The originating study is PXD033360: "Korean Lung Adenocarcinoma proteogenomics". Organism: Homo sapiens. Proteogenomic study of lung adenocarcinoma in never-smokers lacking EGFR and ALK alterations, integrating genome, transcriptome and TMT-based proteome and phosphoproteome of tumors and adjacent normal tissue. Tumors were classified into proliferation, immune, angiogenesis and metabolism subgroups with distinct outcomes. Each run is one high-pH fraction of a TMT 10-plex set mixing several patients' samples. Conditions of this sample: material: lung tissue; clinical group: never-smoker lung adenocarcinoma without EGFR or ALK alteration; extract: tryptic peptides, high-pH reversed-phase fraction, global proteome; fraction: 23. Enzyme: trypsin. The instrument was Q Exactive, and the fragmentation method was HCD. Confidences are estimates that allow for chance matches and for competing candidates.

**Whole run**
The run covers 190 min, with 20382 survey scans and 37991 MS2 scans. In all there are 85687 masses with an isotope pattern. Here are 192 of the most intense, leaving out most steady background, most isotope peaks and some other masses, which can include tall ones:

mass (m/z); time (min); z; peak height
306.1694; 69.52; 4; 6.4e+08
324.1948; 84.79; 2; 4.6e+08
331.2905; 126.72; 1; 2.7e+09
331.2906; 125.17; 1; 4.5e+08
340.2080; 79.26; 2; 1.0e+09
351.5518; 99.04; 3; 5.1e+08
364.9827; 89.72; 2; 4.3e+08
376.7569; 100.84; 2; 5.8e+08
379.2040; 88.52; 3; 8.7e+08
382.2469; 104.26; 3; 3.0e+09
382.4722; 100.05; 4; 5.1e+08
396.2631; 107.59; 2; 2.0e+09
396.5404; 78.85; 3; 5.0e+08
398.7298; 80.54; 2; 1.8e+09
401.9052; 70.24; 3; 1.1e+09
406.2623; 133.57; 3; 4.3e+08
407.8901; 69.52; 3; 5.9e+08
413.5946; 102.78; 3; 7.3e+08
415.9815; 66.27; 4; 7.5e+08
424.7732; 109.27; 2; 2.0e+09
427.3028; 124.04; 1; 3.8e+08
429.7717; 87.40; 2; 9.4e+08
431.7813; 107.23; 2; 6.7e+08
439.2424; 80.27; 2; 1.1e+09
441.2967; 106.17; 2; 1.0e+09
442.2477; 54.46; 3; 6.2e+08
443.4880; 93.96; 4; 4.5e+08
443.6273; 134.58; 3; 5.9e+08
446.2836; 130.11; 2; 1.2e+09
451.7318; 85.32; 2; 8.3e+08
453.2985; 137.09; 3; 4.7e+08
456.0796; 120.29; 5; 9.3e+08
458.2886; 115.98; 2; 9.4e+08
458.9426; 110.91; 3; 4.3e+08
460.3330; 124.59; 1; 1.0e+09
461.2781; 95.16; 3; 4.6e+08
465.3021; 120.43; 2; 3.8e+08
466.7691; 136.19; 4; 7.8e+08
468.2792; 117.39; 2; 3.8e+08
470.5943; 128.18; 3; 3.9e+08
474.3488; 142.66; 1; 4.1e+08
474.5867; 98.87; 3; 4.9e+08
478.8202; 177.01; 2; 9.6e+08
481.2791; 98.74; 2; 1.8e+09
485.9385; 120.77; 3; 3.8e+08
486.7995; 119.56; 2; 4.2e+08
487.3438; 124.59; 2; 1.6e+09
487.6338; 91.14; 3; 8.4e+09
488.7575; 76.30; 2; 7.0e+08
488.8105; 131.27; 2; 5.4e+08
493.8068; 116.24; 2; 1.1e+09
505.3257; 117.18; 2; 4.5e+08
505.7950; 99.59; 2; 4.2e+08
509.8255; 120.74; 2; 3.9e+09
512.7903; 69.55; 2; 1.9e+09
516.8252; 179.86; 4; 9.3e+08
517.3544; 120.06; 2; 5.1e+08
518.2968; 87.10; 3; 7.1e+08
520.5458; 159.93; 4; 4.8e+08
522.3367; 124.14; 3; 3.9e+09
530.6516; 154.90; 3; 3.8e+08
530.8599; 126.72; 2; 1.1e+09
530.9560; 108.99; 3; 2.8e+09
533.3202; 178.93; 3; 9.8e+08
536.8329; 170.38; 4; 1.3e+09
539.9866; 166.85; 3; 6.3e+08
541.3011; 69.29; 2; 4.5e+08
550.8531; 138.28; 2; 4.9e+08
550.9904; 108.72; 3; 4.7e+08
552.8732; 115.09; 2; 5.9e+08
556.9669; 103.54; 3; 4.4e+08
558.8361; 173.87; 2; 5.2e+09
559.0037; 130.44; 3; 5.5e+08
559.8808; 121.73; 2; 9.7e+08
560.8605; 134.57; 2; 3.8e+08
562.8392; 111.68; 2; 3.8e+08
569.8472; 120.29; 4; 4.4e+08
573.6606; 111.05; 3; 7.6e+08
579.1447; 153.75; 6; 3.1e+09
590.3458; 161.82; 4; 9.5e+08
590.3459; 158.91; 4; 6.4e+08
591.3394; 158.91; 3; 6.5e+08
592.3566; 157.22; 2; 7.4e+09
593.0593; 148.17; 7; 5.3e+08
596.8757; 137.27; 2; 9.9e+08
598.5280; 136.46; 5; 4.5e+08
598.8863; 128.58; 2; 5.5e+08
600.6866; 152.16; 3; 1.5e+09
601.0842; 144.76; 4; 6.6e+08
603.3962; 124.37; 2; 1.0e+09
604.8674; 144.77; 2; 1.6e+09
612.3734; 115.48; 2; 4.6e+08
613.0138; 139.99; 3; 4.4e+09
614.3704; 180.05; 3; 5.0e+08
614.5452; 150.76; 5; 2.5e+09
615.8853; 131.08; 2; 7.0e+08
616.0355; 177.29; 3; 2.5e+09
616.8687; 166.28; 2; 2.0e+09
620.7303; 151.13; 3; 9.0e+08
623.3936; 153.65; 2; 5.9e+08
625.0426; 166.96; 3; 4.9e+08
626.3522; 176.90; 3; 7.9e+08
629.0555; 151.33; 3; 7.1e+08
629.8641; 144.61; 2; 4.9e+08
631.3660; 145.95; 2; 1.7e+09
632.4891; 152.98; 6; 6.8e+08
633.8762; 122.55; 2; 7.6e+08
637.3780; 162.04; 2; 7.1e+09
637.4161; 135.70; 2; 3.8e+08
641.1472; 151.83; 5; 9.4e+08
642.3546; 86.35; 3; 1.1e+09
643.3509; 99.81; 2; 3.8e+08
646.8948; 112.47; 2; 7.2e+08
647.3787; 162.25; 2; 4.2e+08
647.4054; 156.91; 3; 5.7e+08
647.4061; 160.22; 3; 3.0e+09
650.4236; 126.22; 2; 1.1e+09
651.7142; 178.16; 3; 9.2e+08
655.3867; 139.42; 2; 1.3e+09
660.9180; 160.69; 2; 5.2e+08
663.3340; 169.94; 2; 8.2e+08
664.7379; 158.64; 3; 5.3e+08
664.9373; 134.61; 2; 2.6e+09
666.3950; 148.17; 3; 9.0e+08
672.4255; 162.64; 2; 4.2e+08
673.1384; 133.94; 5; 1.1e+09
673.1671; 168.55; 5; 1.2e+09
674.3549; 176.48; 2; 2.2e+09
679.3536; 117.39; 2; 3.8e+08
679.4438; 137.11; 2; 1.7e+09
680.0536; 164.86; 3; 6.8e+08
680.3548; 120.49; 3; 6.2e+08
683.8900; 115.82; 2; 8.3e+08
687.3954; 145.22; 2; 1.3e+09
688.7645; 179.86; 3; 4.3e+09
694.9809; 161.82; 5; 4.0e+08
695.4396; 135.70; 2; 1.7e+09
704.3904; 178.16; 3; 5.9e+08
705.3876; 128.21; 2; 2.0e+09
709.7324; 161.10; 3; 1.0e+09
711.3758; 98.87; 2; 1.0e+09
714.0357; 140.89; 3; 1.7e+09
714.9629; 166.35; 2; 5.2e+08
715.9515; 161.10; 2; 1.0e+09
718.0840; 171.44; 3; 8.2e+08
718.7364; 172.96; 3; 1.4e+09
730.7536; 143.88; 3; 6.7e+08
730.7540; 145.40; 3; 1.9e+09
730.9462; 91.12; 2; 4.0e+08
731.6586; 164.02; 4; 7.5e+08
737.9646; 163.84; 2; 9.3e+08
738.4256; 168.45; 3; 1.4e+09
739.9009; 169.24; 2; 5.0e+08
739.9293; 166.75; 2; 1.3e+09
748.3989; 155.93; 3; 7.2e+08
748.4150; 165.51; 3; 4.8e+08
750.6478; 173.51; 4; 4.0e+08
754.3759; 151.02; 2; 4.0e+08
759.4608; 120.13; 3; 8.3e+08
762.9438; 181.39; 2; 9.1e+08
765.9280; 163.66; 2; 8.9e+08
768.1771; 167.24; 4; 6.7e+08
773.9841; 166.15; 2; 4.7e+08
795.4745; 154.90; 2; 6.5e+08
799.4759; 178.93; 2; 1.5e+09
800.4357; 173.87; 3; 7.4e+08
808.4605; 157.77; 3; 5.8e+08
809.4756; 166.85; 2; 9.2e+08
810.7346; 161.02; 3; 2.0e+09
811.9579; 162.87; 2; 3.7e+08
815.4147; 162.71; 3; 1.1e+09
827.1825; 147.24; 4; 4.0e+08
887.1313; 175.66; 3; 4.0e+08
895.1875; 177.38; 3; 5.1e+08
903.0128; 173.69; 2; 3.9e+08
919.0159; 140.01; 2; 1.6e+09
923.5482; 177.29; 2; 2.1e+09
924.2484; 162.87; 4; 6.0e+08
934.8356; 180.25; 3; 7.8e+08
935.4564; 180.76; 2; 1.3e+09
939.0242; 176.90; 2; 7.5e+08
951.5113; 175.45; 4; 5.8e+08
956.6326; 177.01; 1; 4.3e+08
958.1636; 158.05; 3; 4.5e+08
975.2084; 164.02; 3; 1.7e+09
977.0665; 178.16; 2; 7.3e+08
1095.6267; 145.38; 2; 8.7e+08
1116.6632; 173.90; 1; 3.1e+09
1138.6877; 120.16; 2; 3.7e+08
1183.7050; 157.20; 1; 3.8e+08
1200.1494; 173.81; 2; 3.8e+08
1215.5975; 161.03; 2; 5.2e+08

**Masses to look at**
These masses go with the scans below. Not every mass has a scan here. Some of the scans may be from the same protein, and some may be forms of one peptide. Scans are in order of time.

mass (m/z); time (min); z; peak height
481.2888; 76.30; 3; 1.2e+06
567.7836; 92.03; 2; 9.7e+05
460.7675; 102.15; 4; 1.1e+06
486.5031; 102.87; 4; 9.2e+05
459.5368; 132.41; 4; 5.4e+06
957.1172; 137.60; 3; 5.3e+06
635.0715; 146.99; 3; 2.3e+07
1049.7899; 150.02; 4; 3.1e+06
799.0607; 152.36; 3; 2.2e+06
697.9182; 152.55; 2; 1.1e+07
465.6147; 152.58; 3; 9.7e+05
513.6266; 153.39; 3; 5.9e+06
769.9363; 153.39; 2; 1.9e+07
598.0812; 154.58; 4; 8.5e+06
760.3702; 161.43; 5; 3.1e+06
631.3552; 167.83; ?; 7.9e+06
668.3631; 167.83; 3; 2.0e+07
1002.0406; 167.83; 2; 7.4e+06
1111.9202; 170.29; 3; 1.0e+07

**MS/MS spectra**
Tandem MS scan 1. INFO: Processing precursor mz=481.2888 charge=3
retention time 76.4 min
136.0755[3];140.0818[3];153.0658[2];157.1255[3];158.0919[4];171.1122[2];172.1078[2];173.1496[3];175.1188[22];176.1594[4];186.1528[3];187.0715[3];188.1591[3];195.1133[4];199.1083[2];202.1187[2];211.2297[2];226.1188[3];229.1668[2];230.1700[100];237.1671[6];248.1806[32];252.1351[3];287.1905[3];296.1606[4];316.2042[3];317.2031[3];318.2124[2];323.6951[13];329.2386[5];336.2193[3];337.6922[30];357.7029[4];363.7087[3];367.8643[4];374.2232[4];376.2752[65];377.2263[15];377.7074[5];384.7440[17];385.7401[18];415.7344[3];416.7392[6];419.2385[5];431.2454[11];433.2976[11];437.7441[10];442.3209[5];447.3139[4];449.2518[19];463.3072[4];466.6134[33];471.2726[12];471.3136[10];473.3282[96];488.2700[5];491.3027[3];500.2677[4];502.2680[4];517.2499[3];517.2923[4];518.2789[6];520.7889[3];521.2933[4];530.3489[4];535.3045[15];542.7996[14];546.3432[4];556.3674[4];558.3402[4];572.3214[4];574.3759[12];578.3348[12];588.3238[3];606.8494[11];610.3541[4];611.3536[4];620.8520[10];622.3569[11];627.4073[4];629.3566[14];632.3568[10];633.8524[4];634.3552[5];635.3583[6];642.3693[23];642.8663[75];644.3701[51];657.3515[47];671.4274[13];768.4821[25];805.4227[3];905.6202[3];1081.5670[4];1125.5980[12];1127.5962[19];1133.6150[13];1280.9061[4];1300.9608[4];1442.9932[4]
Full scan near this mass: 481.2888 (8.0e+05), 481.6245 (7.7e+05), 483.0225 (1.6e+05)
Rank 1: (tmt)-GSGSRPPTPK(tmt)
Estimated probability: 99%
Annotated peaks: 230.1700 is intact tag, 237.1671 is y2^2, 287.1905 is b1, 296.1606 is PPT internal, 336.2193 is y4^2, 337.6922 is b5^2, 374.2232 is b2, 376.2752 is y1, 377.7074 is b6-17^2, 384.7440 is y5^2, 431.2454 is b3, 473.3282 is y2, 500.2677 is b4-18, 518.2789 is b4, 556.3674 is y3-18, 574.3759 is y3, 578.3348 is y9^2, 657.3515 is b5-17, 671.4274 is y4, 768.4821 is y5

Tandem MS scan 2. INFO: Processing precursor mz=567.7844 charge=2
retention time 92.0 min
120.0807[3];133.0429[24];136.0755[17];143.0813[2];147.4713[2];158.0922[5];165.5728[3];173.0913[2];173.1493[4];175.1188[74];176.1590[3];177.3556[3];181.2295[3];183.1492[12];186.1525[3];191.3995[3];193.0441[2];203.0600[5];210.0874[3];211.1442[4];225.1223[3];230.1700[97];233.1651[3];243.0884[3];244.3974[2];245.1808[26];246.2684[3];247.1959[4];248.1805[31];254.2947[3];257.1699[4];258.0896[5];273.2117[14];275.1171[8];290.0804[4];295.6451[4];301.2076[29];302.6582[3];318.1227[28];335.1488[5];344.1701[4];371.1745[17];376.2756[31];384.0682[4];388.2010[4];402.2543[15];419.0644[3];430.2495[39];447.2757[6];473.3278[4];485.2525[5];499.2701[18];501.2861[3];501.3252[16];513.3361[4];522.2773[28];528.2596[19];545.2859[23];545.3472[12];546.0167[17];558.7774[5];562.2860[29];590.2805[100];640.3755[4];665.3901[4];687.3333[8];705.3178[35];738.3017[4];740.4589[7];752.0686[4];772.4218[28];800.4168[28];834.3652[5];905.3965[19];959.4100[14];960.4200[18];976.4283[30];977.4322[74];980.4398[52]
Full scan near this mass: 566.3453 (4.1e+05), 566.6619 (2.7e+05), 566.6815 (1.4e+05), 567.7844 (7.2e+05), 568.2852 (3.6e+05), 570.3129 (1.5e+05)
Rank 1: (tmt)-AEC(cam)PLC(cam)R
Estimated probability: 99%
Annotated peaks: 133.0429 is immonium C(cam), 158.0922 is y1-17, 175.1188 is y1, 230.1700 is intact tag, 273.2117 is a1, 301.2076 is b1, 318.1227 is y2-17, 335.1488 is y2, 371.1745 is C(cam)PL internal, 402.2543 is a2, 430.2495 is b2, 528.2596 is y4-17, 545.2859 is y4, 558.7774 is precursor-18^2, 562.2860 is a3, 590.2805 is b3, 687.3333 is b4, 705.3178 is y5, 772.4218 is a5, 800.4168 is b5, 834.3652 is y6

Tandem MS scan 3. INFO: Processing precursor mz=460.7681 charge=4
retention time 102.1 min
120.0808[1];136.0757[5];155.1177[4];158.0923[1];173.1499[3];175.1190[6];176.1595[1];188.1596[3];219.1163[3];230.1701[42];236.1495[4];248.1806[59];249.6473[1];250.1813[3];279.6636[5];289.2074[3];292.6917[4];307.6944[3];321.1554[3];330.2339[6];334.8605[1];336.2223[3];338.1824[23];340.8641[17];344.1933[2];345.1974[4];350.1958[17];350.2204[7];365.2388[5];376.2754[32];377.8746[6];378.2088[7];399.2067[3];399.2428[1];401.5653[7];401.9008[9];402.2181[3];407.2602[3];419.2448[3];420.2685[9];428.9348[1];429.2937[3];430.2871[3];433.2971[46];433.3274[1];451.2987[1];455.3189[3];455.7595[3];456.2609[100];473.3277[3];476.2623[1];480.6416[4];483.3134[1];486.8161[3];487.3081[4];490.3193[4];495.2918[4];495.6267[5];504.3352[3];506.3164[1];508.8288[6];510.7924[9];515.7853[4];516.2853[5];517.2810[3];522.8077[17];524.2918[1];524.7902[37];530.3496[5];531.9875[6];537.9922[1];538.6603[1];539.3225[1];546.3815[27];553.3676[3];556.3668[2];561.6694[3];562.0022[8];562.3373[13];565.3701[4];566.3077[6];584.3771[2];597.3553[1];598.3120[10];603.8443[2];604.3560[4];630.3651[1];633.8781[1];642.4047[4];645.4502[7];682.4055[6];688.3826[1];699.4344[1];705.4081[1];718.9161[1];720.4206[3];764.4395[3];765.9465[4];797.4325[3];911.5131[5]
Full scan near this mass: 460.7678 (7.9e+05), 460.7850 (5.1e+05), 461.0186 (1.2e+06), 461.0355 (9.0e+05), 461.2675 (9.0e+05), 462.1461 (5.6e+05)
Rank 1: (tmt)-LRAEPDHM(ox)VLGK(tmt)
Estimated probability: 99%
Annotated peaks: 230.1701 is intact tag, 250.1813 is b2^2, 350.1958 is b7^3, 350.2204 is b4^2, 376.2754 is y1, 399.2067 is b8^3, 433.2971 is y2, 456.2609 is b6^2, 515.7853 is b7-18^2, 516.2853 is b7-18^2+i, 524.7902 is b7^2, 546.3815 is y3, 553.3676 is b3-17, 598.3120 is b8^2, 645.4502 is y4, 682.4055 is b4-17, 699.4344 is b4, 911.5131 is b6

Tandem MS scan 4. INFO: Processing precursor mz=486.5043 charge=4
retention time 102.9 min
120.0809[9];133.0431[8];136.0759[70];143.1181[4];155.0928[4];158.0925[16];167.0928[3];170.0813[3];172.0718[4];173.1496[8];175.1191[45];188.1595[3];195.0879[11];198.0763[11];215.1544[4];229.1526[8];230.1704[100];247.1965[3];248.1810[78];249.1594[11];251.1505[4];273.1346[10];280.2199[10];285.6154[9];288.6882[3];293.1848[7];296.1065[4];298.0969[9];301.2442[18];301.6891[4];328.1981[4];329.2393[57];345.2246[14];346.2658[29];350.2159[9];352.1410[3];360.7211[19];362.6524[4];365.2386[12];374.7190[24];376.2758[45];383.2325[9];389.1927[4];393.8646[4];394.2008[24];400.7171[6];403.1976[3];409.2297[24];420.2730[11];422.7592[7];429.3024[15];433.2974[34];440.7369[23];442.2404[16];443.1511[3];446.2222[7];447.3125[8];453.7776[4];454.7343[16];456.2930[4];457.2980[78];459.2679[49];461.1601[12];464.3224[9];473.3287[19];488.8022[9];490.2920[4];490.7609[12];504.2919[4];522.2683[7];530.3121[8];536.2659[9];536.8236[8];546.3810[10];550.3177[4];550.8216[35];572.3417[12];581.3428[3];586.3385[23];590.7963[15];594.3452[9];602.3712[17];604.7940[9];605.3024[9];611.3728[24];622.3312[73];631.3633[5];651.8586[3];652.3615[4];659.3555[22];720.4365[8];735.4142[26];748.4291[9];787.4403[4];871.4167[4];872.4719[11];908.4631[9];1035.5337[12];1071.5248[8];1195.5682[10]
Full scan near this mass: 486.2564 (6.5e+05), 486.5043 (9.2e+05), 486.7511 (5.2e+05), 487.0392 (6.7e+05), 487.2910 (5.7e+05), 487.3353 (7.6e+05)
Rank 1: (tmt)-VQPGHC(cam)YHLYNGLR
Estimated probability: 99%
Annotated peaks: 133.0431 is immonium C(cam), 136.0759 is immonium Y, 158.0925 is y1-17, 167.0928 is GH-28 internal, 172.0718 is NG internal, 175.1191 is y1, 195.0879 is GH internal, 230.1704 is intact tag, 251.1505 is HL internal, 298.0969 is HC(cam) internal, 301.2442 is a1, 328.1981 is y3-17, 329.2393 is b1, 345.2246 is y3, 374.7190 is b5^2, 429.3024 is a2, 442.2404 is y4-17, 446.2222 is b6-17^2, 454.7343 is b6^2, 457.2980 is b2, 459.2679 is y4, 461.1601 is HC(cam)Y internal, 536.2659 is b7^2, 594.3452 is b4-17, 604.7940 is b8^2, 605.3024 is y5-17, 611.3728 is b4, 622.3312 is y5, 720.4365 is a5, 735.4142 is y6, 748.4291 is b5, 872.4719 is y7, 908.4631 is b6, 1035.5337 is y8, 1071.5248 is b7, 1195.5682 is y9

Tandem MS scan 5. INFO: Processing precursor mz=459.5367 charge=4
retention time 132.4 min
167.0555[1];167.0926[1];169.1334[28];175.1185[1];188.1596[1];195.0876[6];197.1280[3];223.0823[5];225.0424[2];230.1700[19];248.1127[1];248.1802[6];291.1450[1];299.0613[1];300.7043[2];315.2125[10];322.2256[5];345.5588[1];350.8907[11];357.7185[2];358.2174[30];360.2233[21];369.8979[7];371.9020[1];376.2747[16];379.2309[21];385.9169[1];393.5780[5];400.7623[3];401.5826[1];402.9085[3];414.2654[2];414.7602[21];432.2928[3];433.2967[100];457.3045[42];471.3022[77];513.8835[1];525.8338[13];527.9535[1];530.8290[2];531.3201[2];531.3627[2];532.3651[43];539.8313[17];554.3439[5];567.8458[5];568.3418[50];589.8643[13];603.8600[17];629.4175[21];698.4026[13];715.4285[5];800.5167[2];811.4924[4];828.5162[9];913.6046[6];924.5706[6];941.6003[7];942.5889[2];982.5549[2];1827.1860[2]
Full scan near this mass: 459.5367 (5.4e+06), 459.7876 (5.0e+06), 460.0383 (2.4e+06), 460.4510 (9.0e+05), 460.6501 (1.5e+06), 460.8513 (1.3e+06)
Rank 1: (tmt)-TLRDLIHGAPVGK(tmt)
Estimated probability: 99%
Annotated peaks: 167.0926 is HG-28 internal, 169.1334 is PV-28 internal, 195.0876 is HG internal, 197.1280 is PV internal, 230.1700 is intact tag, 300.7043 is b3^2, 315.2125 is y4^2, 358.2174 is b4^2, 360.2233 is b7^3, 376.2747 is y1, 379.2309 is b8^3, 402.9085 is b9^3, 414.7602 is b5^2, 433.2967 is y2, 471.3022 is b6^2, 530.8290 is b7-18^2, 531.3201 is b7-17^2, 532.3651 is y3, 539.8313 is b7^2, 568.3418 is b8^2, 603.8600 is b9^2, 629.4175 is y4, 698.4026 is b4-17, 715.4285 is b4, 800.5167 is a5, 811.4924 is b5-17, 828.5162 is b5, 913.6046 is a6, 924.5706 is b6-17, 941.6003 is b6

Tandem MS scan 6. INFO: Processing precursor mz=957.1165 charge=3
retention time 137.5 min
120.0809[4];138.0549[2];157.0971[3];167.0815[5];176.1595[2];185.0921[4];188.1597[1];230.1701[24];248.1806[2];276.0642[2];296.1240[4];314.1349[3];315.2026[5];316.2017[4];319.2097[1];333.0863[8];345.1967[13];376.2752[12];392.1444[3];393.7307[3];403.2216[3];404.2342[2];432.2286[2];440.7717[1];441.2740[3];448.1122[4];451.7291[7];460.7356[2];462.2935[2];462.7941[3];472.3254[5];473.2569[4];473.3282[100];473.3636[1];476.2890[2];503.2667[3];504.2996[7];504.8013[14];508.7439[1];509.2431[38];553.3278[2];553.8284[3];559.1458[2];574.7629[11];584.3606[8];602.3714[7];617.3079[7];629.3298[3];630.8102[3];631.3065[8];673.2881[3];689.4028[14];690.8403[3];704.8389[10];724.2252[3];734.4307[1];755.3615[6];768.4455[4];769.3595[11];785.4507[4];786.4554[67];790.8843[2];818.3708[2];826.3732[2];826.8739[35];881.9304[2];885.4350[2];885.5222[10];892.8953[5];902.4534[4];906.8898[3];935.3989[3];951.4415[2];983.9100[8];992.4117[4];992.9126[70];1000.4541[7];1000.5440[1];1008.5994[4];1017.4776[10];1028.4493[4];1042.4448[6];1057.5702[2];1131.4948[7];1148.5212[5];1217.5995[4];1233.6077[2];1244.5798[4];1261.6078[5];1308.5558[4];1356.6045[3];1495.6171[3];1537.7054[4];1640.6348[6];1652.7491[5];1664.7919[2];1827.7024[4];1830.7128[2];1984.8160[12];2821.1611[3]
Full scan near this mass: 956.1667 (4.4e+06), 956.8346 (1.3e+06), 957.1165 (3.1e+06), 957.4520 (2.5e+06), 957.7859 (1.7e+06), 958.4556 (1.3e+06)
Rank 1: (tmt)-DSAQRDDMIFEDC(cam)GDVPSEPK(tmt)
Estimated probability: 99%
Annotated peaks: 120.0809 is immonium F, 157.0971 is PS-28 internal, 167.0815 is PS-18 internal, 185.0921 is PS internal, 230.1701 is intact tag, 276.0642 is DC(cam) internal, 296.1240 is PSE-18 internal, 314.1349 is PSE internal, 333.0863 is DC(cam)G internal, 345.1967 is b1, 376.2752 is y1, 392.1444 is FED internal, 393.7307 is y5^2, 404.2342 is a2, 432.2286 is b2, 448.1122 is DC(cam)GD internal, 451.7291 is b6^2, 473.3282 is y2, 503.2667 is b3, 509.2431 is b7^2, 574.7629 is b8^2, 584.3606 is y3-18, 602.3714 is y3, 631.3065 is b9^2, 689.4028 is y4, 704.8389 is b10^2, 768.4455 is y5-18, 769.3595 is b11^2, 786.4554 is y5, 826.8739 is b12^2, 885.5222 is y6, 902.4534 is b6, 906.8898 is b13^2, 935.3989 is b14^2, 951.4415 is precursor-17^3, 983.9100 is b15-18^2, 992.9126 is b15^2, 1000.4541 is b7-17, 1000.5440 is y7, 1017.4776 is b7, 1042.4448 is b16^2, 1057.5702 is y8, 1131.4948 is b8-17, 1148.5212 is b8, 1217.5995 is y9, 1233.6077 is a9, 1244.5798 is b9-17, 1261.6078 is b9, 1537.7054 is b11, 1652.7491 is b12, 1984.8160 is b15

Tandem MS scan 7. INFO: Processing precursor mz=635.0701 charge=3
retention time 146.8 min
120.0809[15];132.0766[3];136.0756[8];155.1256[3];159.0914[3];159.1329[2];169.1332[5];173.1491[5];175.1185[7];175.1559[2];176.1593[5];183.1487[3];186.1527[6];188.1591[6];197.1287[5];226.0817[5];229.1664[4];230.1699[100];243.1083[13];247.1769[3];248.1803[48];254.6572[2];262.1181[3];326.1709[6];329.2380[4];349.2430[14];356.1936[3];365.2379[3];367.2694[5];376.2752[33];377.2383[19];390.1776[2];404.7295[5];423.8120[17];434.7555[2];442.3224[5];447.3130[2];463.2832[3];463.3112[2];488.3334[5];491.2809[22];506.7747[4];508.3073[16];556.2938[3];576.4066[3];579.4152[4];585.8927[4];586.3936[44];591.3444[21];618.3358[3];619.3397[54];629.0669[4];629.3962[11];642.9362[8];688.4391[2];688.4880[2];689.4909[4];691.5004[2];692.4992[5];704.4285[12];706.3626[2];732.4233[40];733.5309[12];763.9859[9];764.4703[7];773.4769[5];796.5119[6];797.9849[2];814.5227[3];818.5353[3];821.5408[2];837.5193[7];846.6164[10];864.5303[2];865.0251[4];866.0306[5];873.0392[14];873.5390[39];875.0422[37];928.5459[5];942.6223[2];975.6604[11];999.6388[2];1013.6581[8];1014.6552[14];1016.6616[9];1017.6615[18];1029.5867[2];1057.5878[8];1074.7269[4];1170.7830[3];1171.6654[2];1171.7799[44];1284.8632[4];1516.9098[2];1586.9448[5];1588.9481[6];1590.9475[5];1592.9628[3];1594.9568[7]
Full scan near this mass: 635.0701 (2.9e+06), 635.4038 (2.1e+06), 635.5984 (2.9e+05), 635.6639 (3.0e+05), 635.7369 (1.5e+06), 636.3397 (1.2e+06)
Rank 1: (tmt)-FNQLPVELK(tmt)K(tmt)
Estimated probability: 99%
Annotated peaks: 120.0809 is immonium F, 169.1332 is PV-28 internal, 197.1287 is PV internal, 230.1699 is intact tag, 243.1083 is NQ internal, 326.1709 is PVE internal, 349.2430 is a1, 356.1936 is NQL internal, 367.2694 is y2^2, 376.2752 is y1, 377.2383 is b1, 423.8120 is y3^2, 463.2832 is a2, 488.3334 is y4^2, 491.2809 is b2, 586.3936 is y6^2, 591.3444 is a3, 619.3397 is b3, 629.0669 is precursor-18^3, 629.3962 is precursor-17^3, 642.9362 is y7^2, 704.4285 is a4, 732.4233 is b4, 733.5309 is y2, 763.9859 is y9^2, 764.4703 is b9^2, 796.5119 is PVELK(tmt) internal, 846.6164 is y3, 928.5459 is b6, 975.6604 is y4, 1029.5867 is a7, 1057.5878 is b7, 1074.7269 is y5, 1171.7799 is y6, 1284.8632 is y7

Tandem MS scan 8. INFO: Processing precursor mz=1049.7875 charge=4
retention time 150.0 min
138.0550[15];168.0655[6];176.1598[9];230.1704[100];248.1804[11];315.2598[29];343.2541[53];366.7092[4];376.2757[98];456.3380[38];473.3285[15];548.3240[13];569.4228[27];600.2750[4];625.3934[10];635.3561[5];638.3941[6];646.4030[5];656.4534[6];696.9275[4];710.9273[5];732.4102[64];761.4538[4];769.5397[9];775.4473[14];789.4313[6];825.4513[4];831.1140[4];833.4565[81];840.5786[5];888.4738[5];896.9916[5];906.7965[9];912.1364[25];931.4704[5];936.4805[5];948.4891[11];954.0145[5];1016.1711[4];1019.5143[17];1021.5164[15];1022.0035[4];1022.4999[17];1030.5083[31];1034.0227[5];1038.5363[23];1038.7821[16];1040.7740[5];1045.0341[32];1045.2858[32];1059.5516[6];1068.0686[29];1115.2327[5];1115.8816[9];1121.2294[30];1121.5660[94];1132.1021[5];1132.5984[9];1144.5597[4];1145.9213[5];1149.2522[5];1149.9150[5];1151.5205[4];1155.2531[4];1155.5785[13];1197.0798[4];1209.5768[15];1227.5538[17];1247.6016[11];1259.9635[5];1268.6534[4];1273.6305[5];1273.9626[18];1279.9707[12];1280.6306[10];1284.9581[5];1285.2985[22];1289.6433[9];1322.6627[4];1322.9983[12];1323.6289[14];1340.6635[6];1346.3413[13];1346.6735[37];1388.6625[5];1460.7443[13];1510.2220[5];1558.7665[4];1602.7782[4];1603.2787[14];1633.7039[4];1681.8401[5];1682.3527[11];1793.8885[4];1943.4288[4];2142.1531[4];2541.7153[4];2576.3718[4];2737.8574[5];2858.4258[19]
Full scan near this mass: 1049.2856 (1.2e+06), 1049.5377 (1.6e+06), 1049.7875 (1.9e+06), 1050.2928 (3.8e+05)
Rank 1: no reliable match

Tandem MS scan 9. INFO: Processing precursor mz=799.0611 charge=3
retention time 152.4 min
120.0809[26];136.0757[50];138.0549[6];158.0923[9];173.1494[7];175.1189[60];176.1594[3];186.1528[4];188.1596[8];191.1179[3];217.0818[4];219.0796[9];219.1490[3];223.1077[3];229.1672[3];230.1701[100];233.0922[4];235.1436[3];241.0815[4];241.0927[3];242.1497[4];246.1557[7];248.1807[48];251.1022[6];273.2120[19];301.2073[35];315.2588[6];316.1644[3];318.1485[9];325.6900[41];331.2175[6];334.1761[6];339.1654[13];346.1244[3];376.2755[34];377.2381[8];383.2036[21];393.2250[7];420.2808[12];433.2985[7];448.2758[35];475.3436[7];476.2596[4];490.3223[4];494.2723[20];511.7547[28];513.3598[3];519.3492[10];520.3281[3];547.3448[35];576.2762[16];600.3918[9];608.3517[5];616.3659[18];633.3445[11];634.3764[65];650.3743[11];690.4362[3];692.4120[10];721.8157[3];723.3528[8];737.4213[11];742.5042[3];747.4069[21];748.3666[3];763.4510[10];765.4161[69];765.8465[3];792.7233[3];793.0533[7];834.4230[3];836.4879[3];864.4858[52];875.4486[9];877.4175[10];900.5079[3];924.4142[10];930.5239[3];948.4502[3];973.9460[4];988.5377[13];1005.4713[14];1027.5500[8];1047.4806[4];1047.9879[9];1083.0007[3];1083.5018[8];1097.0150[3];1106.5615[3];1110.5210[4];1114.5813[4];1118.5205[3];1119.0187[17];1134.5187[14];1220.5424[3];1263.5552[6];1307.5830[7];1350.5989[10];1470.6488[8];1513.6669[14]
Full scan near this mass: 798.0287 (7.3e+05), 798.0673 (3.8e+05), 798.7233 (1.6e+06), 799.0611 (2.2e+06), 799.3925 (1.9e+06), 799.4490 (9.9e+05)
Rank 1: (tmt)-AFVSMVYSEEGAEDRTFAR selected as M+1
Estimated probability: 99%
Annotated peaks: 120.0809 is immonium F, 136.0757 is immonium Y, 158.0923 is y1-17, 175.1189 is y1, 217.0818 is SE internal, 219.0796 is SM internal, 223.1077 is YS-28 internal, 230.1701 is intact tag, 233.0922 is YS-18 internal, 246.1557 is y2, 251.1022 is YS internal, 273.2120 is a1, 301.2073 is b1, 316.1644 is FVS-18 internal, 318.1485 is VSM internal, 325.6900 is y5^2, 334.1761 is FVS internal, 346.1244 is SEE internal, 383.2036 is y6^2, 393.2250 is y3, 420.2808 is a2, 448.2758 is b2, 476.2596 is y4-18, 494.2723 is y4, 511.7547 is y9^2, 519.3492 is a3, 547.3448 is b3, 576.2762 is y10^2, 616.3659 is b4-18, 633.3445 is y5-17, 634.3764 is b4, 650.3743 is y5, 737.4213 is a5, 747.4069 is b5-18, 748.3666 is y6-17, 765.4161 is b5, 765.8465 is y13^2, 792.7233 is precursor-18^3, 793.0533 is precursor-17^3, 836.4879 is a6, 864.4858 is b6, 877.4175 is y7-17, 924.4142 is y16^2, 948.4502 is y8-17, 973.9460 is y17^2, 1005.4713 is y9-17, 1027.5500 is b7, 1047.4806 is y18^2, 1047.9879 is y18^2+i, 1110.5210 is b18^2, 1114.5813 is b8, 1134.5187 is y10-17, 1263.5552 is y11-17, 1350.5989 is y12-17, 1513.6669 is y13-17

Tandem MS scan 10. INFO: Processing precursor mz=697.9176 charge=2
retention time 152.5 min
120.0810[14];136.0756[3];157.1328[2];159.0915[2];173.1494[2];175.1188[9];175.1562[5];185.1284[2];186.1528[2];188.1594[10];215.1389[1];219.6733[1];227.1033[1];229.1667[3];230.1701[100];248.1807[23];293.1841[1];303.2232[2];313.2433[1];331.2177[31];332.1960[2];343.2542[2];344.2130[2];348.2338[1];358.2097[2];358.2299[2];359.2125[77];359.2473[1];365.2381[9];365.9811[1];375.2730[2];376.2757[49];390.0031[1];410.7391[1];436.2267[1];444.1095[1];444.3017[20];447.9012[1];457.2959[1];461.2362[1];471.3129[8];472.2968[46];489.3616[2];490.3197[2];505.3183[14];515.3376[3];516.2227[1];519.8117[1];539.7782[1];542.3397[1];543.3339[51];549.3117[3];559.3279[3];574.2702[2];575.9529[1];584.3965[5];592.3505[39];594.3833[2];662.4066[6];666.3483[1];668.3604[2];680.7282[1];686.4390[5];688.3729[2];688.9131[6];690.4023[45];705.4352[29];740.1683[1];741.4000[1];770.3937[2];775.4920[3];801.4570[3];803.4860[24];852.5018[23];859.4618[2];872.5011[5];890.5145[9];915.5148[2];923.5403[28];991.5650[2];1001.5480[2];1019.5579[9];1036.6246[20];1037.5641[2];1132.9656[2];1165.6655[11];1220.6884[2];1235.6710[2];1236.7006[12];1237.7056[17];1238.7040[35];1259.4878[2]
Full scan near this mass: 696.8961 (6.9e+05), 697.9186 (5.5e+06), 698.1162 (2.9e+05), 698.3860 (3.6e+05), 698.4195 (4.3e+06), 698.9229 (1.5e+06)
Rank 1: (tmt)-EIAFLSEK(tmt)
Estimated probability: 99%
Annotated peaks: 120.0810 is immonium F, 157.1328 is IA-28 internal, 185.1284 is IA internal, 230.1701 is intact tag, 331.2177 is a1, 332.1960 is IAF internal, 344.2130 is y4-18^2, 359.2125 is b1, 359.2473 is y1-17, 376.2757 is y1, 444.3017 is a2, 472.2968 is b2, 505.3183 is y2, 515.3376 is a3, 543.3339 is b3, 592.3505 is y3, 662.4066 is a4, 688.9131 is precursor-18^2, 690.4023 is b4, 705.4352 is y4, 775.4920 is a5, 803.4860 is b5, 852.5018 is y5, 872.5011 is b6-18, 890.5145 is b6, 923.5403 is y6, 991.5650 is a7, 1001.5480 is b7-18, 1019.5579 is b7, 1036.6246 is y7

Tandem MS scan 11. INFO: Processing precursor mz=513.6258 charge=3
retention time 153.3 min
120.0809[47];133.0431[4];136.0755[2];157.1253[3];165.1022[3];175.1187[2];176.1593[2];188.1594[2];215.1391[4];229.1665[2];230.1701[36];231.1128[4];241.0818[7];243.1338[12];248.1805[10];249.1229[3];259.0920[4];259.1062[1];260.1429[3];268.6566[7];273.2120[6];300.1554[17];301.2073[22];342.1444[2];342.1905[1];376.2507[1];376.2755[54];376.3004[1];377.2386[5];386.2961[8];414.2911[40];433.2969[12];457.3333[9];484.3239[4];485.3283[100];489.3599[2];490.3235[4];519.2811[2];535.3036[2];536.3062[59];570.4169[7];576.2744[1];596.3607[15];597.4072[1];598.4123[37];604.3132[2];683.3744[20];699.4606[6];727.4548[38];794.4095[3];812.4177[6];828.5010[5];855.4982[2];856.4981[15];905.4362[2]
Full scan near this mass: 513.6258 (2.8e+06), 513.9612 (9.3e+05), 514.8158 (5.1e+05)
Rank 1: (tmt)-ALAIEEFC(cam)K(tmt)
Estimated probability: 99%
Annotated peaks: 120.0809 is immonium F, 133.0431 is immonium C(cam), 215.1391 is IE-28 internal, 230.1701 is intact tag, 241.0818 is EE-18 internal, 243.1338 is IE internal, 259.0920 is EE internal, 260.1429 is y2-17^2, 268.6566 is y2^2, 273.2120 is a1, 301.2073 is b1, 342.1905 is y3^2, 376.2755 is y1, 386.2961 is a2, 414.2911 is b2, 457.3333 is a3, 485.3283 is b3, 519.2811 is y2-17, 536.3062 is y2, 570.4169 is a4, 598.4123 is b4, 683.3744 is y3, 699.4606 is a5, 727.4548 is b5, 794.4095 is y4-18, 812.4177 is y4, 828.5010 is a6, 856.4981 is b6

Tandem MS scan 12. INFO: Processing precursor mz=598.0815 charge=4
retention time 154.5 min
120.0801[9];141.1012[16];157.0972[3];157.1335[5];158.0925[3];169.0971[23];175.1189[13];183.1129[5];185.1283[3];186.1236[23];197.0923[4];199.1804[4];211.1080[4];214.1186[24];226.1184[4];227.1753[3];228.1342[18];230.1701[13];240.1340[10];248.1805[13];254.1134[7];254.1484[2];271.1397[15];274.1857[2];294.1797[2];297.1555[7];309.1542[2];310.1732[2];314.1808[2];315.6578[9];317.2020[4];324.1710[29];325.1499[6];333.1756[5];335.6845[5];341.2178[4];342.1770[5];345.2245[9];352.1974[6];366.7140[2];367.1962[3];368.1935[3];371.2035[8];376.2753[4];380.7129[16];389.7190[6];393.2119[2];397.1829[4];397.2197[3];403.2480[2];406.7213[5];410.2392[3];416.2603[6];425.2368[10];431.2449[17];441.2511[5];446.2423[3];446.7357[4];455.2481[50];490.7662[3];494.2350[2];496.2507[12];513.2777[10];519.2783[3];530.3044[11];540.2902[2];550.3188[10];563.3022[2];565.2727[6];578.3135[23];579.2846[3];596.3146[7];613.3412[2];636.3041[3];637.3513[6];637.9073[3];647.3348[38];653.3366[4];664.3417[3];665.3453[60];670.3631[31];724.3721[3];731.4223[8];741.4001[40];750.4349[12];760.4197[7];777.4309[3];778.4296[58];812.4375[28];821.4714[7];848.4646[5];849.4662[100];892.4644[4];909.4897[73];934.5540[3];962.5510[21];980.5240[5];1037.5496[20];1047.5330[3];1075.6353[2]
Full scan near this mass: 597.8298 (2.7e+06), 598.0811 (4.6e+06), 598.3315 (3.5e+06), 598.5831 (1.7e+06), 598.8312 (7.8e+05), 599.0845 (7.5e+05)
Rank 1: (tmt)-SNFSLAILNVGAPAAGM(ox)NAAVR
Estimated probability: 90%
Annotated peaks: 120.0801 is immonium F, 158.0925 is y1-17, 175.1189 is y1, 226.1184 is GAP internal, 228.1342 is VGA internal, 230.1701 is intact tag, 240.1340 is APA internal, 271.1397 is NVG internal, 274.1857 is y2, 297.1555 is GAPA internal, 317.2020 is b1, 341.2178 is ILN internal, 342.1770 is NVGA internal, 345.2245 is y3, 403.2480 is a2, 416.2603 is y4, 431.2449 is b2, 513.2777 is y5-17, 530.3044 is y5, 550.3188 is a3, 578.3135 is b3, 613.3412 is y6-64, 637.3513 is a4, 647.3348 is b4-18, 665.3453 is b4, 670.3631 is y7-64, 741.4001 is y8-64, 750.4349 is a5, 760.4197 is b5-18, 778.4296 is b5, 812.4375 is y9-64, 821.4714 is a6, 849.4662 is b6, 909.4897 is y10-64, 934.5540 is a7, 962.5510 is b7, 980.5240 is y11-64, 1037.5496 is y12-64, 1075.6353 is b8

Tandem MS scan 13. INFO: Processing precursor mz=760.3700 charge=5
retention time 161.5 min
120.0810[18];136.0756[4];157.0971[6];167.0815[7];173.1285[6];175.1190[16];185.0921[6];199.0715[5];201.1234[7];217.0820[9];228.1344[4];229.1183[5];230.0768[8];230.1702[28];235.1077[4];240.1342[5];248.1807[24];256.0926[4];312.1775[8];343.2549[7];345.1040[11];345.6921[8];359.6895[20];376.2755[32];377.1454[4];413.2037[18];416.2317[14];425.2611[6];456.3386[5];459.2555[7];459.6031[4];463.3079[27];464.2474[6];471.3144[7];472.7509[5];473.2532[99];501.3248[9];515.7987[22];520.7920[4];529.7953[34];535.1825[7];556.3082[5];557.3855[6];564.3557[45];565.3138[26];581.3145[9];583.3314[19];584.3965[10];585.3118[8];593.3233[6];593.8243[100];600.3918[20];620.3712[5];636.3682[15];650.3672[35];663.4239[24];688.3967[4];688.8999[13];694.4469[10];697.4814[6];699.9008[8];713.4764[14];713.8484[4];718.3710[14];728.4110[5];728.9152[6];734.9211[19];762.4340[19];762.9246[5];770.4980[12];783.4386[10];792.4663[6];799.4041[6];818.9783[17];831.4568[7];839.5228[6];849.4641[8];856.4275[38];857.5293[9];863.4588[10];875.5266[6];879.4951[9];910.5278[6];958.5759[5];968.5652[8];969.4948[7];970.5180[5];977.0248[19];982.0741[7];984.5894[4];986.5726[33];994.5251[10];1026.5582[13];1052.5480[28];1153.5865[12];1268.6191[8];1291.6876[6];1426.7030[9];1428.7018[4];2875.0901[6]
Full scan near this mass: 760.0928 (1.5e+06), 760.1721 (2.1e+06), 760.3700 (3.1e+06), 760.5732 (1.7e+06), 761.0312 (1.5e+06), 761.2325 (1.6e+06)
Rank 1: (tmt)-TYSHLNIAGLVGSIDNDFC(cam)GTDM(ox)TIGTDSALHR selected as M+1
Estimated probability: 95%
Annotated peaks: 120.0810 is immonium F, 136.0756 is immonium Y, 157.0971 is VG internal, 173.1285 is SI-28 internal, 175.1190 is y1, 199.0715 is TD-18 internal, 201.1234 is SI internal, 217.0820 is TD internal, 228.1344 is LN internal, 229.1183 is ID internal, 230.0768 is DN internal, 230.1702 is intact tag, 312.1775 is y2, 345.1040 is DND internal, 359.6895 is b4^2, 377.1454 is NDF internal, 416.2317 is b5^2, 425.2611 is y3, 464.2474 is b6-18^2, 473.2532 is b6^2, 520.7920 is b7-18^2, 529.7953 is b7^2, 556.3082 is b8-18^2, 565.3138 is b8^2, 581.3145 is b3, 583.3314 is y5, 585.3118 is b9-17^2, 593.8243 is b9^2, 650.3672 is b10^2, 699.9008 is b11^2, 718.3710 is b4, 728.4110 is b12^2, 728.9152 is b12^2+i, 762.9246 is b13-18^2, 799.4041 is y7, 831.4568 is b5, 856.4275 is y8, 1052.5480 is y10-18, 1268.6191 is y12-64

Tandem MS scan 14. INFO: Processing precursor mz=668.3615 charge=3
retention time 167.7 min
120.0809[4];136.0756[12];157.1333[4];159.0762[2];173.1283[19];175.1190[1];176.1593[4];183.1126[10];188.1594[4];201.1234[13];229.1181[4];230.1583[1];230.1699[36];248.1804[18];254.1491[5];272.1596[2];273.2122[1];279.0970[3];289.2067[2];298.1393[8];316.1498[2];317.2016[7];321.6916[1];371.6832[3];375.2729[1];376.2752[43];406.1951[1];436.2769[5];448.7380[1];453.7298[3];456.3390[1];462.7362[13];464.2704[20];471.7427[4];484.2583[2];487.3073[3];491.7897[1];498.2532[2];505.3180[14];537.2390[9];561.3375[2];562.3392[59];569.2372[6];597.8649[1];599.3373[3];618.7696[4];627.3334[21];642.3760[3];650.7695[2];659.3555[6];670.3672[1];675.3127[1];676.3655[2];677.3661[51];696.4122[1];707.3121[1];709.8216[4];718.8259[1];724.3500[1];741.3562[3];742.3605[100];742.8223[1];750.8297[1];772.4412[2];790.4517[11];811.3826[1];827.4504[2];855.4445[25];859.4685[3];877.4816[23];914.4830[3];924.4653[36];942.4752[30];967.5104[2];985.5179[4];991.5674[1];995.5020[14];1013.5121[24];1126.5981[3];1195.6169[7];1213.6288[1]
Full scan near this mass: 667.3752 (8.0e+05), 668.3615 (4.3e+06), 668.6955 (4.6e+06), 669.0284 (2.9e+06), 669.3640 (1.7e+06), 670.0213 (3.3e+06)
Rank 1: (tmt)-SFYDLSAISLDGEK(tmt)
Estimated probability: 99%
Annotated peaks: 120.0809 is immonium F, 136.0756 is immonium Y, 159.0762 is SA internal, 173.1283 is LS-28 internal, 183.1126 is LS-18 internal, 201.1234 is LS internal, 229.1181 is DL internal, 230.1699 is intact tag, 254.1491 is LSA-18 internal, 272.1596 is LSA internal, 279.0970 is YD internal, 289.2067 is a1, 298.1393 is DLS-18 internal, 316.1498 is DLS internal, 317.2016 is b1, 376.2752 is y1, 436.2769 is a2, 464.2704 is b2, 487.3073 is y2-18, 505.3180 is y2, 562.3392 is y3, 599.3373 is a3, 627.3334 is b3, 659.3555 is y4-18, 677.3661 is y4, 724.3500 is b4-18, 742.3605 is b4, 772.4412 is y5-18, 790.4517 is y5, 827.4504 is a5, 855.4445 is b5, 859.4685 is y6-18, 877.4816 is y6, 914.4830 is a6, 924.4653 is b6-18, 942.4752 is b6, 985.5179 is a7, 995.5020 is b7-18, 1013.5121 is b7, 1126.5981 is b8, 1195.6169 is b9-18, 1213.6288 is b9

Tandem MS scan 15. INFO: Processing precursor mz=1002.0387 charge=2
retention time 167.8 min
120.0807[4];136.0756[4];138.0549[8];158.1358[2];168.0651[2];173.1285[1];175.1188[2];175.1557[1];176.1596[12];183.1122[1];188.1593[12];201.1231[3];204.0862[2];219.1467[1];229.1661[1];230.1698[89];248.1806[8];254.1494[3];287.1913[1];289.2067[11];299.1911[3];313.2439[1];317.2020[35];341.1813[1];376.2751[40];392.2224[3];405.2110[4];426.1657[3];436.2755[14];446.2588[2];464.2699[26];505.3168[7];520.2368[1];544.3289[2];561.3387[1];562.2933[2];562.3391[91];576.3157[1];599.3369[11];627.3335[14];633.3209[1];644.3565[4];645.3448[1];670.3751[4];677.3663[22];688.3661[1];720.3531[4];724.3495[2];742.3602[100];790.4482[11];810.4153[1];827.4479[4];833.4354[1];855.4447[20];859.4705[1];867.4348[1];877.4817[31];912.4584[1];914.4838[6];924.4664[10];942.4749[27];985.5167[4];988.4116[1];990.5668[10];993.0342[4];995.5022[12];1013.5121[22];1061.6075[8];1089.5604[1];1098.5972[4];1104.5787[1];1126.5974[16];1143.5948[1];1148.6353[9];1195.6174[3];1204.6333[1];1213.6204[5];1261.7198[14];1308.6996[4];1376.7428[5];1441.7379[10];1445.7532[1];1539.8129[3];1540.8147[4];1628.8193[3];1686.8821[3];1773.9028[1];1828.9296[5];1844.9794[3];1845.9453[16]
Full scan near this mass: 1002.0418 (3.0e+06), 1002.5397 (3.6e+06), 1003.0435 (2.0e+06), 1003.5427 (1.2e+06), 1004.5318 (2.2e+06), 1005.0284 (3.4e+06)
Same neutral mass as scan 14, at another charge and at about the same time. Recurring here: scan 14's b8, b9, y1, y2, y3, y4, y5 and y6.
Rank 1: (tmt)-SFYDLSAISLDGEK(tmt)
Estimated probability: 99%
Annotated peaks: 120.0807 is immonium F, 136.0756 is immonium Y, 173.1285 is LS-28 internal, 183.1122 is LS-18 internal, 201.1231 is LS internal, 230.1698 is intact tag, 289.2067 is a1, 317.2020 is b1, 376.2751 is y1, 426.1657 is FYD internal, 436.2755 is a2, 446.2588 is b2-18, 464.2699 is b2, 505.3168 is y2, 544.3289 is y3-18, 562.3391 is y3, 599.3369 is a3, 627.3335 is b3, 677.3663 is y4, 724.3495 is b4-18, 742.3602 is b4, 790.4482 is y5, 827.4479 is a5, 855.4447 is b5, 859.4705 is y6-18, 877.4817 is y6, 914.4838 is a6, 924.4664 is b6-18, 942.4749 is b6, 985.5167 is a7, 990.5668 is y7, 993.0342 is precursor-18^2, 995.5022 is b7-18, 1013.5121 is b7, 1061.6075 is y8, 1098.5972 is a8, 1126.5974 is b8, 1148.6353 is y9, 1195.6174 is b9-18, 1213.6204 is b9, 1261.7198 is y10, 1308.6996 is b10-18, 1376.7428 is y11, 1441.7379 is b11, 1539.8129 is y12, 1540.8147 is y12+i, 1686.8821 is y13

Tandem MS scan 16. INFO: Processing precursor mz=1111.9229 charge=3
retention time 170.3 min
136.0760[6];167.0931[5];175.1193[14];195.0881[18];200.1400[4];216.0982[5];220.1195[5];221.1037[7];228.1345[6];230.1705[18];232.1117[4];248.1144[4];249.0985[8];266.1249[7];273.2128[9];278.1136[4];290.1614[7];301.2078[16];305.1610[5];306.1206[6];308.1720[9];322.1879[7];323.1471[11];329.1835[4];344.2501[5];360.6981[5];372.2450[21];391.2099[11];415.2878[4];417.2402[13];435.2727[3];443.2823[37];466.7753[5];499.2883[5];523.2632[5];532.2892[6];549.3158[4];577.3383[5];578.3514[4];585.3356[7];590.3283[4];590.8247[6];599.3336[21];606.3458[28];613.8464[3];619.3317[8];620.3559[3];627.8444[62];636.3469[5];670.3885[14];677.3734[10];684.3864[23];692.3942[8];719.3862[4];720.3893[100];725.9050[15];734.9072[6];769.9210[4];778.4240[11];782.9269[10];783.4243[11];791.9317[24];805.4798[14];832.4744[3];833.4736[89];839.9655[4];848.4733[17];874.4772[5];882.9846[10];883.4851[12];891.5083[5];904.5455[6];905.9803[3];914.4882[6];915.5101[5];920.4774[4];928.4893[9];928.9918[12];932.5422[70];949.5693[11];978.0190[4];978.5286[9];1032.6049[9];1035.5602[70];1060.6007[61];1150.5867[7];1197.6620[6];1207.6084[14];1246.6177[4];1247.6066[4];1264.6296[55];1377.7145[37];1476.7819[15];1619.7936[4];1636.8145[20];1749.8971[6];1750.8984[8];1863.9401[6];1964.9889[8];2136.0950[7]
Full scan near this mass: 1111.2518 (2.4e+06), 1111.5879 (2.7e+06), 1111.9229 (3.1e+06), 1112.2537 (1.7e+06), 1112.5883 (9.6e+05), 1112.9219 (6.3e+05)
Rank 1: (tmt)-AAAYNLVQHGITNLC(cam)VIGGDGSLTGANIFR selected as M+2
Estimated probability: 99%
Annotated peaks: 136.0760 is immonium Y, 167.0931 is HG-28 internal, 175.1193 is y1, 195.0881 is HG internal, 200.1400 is NL-28 internal, 216.0982 is TN internal, 228.1345 is NL internal, 230.1705 is intact tag, 266.1249 is QH internal, 273.2128 is a1, 278.1136 is YN internal, 301.2078 is b1, 305.1610 is y2-17, 308.1720 is HGI internal, 322.1879 is y2, 323.1471 is QHG internal, 329.1835 is ITN internal, 344.2501 is a2, 372.2450 is b2, 415.2878 is a3, 435.2727 is y3, 443.2823 is b3, 532.2892 is y4-17, 549.3158 is y4, 578.3514 is a4, 590.3283 is b9-18^2, 590.8247 is b9-17^2, 599.3336 is b9^2, 606.3458 is b4, 619.3317 is b10-17^2, 620.3559 is y5, 627.8444 is b10^2, 677.3734 is y6, 684.3864 is b11^2, 692.3942 is a5, 720.3893 is b5, 725.9050 is b12-18^2, 734.9072 is b12^2, 778.4240 is y7, 782.9269 is b13-18^2, 783.4243 is b13-17^2, 791.9317 is b13^2, 805.4798 is a6, 833.4736 is b6, 839.9655 is b14-17^2, 848.4733 is b14^2, 874.4772 is y8-17, 891.5083 is y8, 904.5455 is a7, 915.5101 is b7-17, 928.4893 is b15^2, 928.9918 is b15^2+i, 932.5422 is b7, 978.0190 is b16^2, 978.5286 is b16^2+i, 1032.6049 is a8, 1035.5602 is y10, 1060.6007 is b8, 1150.5867 is y11, 1197.6620 is b9, 1207.6084 is y12, 1246.6177 is y13-18, 1247.6066 is y13-17, 1264.6296 is y13, 1377.7145 is y14, 1476.7819 is y15, 1619.7936 is y16-17, 1636.8145 is y16, 1749.8971 is y17, 1750.8984 is y17+i, 1863.9401 is y18, 1964.9889 is y19

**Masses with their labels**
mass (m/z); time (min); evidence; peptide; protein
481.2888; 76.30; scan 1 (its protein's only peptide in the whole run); (tmt)-GSGSRPPTPK(tmt); VRK3 (rests on one peptide)
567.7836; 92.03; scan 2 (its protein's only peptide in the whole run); (tmt)-AEC(cam)PLC(cam)R; PEX10 (rests on one peptide)
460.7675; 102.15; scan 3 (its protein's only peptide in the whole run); (tmt)-LRAEPDHM(ox)VLGK(tmt); IARS1 (rests on one peptide)
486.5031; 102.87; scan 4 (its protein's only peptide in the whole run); (tmt)-VQPGHC(cam)YHLYNGLR; DHX36 (rests on one peptide)
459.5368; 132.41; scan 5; (tmt)-TLRDLIHGAPVGK(tmt); SMC1A
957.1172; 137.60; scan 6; (tmt)-DSAQRDDMIFEDC(cam)GDVPSEPK(tmt); ATP1B1
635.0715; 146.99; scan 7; (tmt)-FNQLPVELK(tmt)K(tmt); ABHD10
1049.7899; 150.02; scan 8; unknown; -
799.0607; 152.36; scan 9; (tmt)-AFVSMVYSEEGAEDRTFAR selected as M+1; SMC1A
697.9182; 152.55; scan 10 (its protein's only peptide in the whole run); (tmt)-EIAFLSEK(tmt); IKBIP (rests on one peptide)
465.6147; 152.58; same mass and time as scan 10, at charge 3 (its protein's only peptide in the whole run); (tmt)-EIAFLSEK(tmt); IKBIP (rests on one peptide)
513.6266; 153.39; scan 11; (tmt)-ALAIEEFC(cam)K(tmt); ABHD10
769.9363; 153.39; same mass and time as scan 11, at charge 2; (tmt)-ALAIEEFC(cam)K(tmt); ABHD10
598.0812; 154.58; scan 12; (tmt)-SNFSLAILNVGAPAAGM(ox)NAAVR; PFKL
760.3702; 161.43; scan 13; (tmt)-TYSHLNIAGLVGSIDNDFC(cam)GTDM(ox)TIGTDSALHR selected as M+1; PFKL
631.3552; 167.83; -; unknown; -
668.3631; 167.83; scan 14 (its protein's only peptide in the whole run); (tmt)-SFYDLSAISLDGEK(tmt); GPX2 (rests on one peptide)
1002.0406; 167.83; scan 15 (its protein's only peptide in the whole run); (tmt)-SFYDLSAISLDGEK(tmt); GPX2 (rests on one peptide)
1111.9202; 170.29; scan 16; (tmt)-AAAYNLVQHGITNLC(cam)VIGGDGSLTGANIFR selected as M+2; PFKL

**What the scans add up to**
- Scans 5 and 9: 2 peptides of Structural maintenance of chromosomes protein 1A (SMC1A, Q14683). These scans cover residues 60-72 and 78-96 of its 1233 residues.
- Scans 7 and 11: 2 peptides of Palmitoyl-protein thioesterase ABHD10, mitochondrial (ABHD10, Q9NUJ1). These scans cover residues 93-101 and 186-195 of its 306 residues.
- Scans 12, 13 and 16: 3 peptides of ATP-dependent 6-phosphofructokinase, liver type (PFKL, P17858). These scans cover residues 100-129, 152-184 and 398-419 of its 780 residues.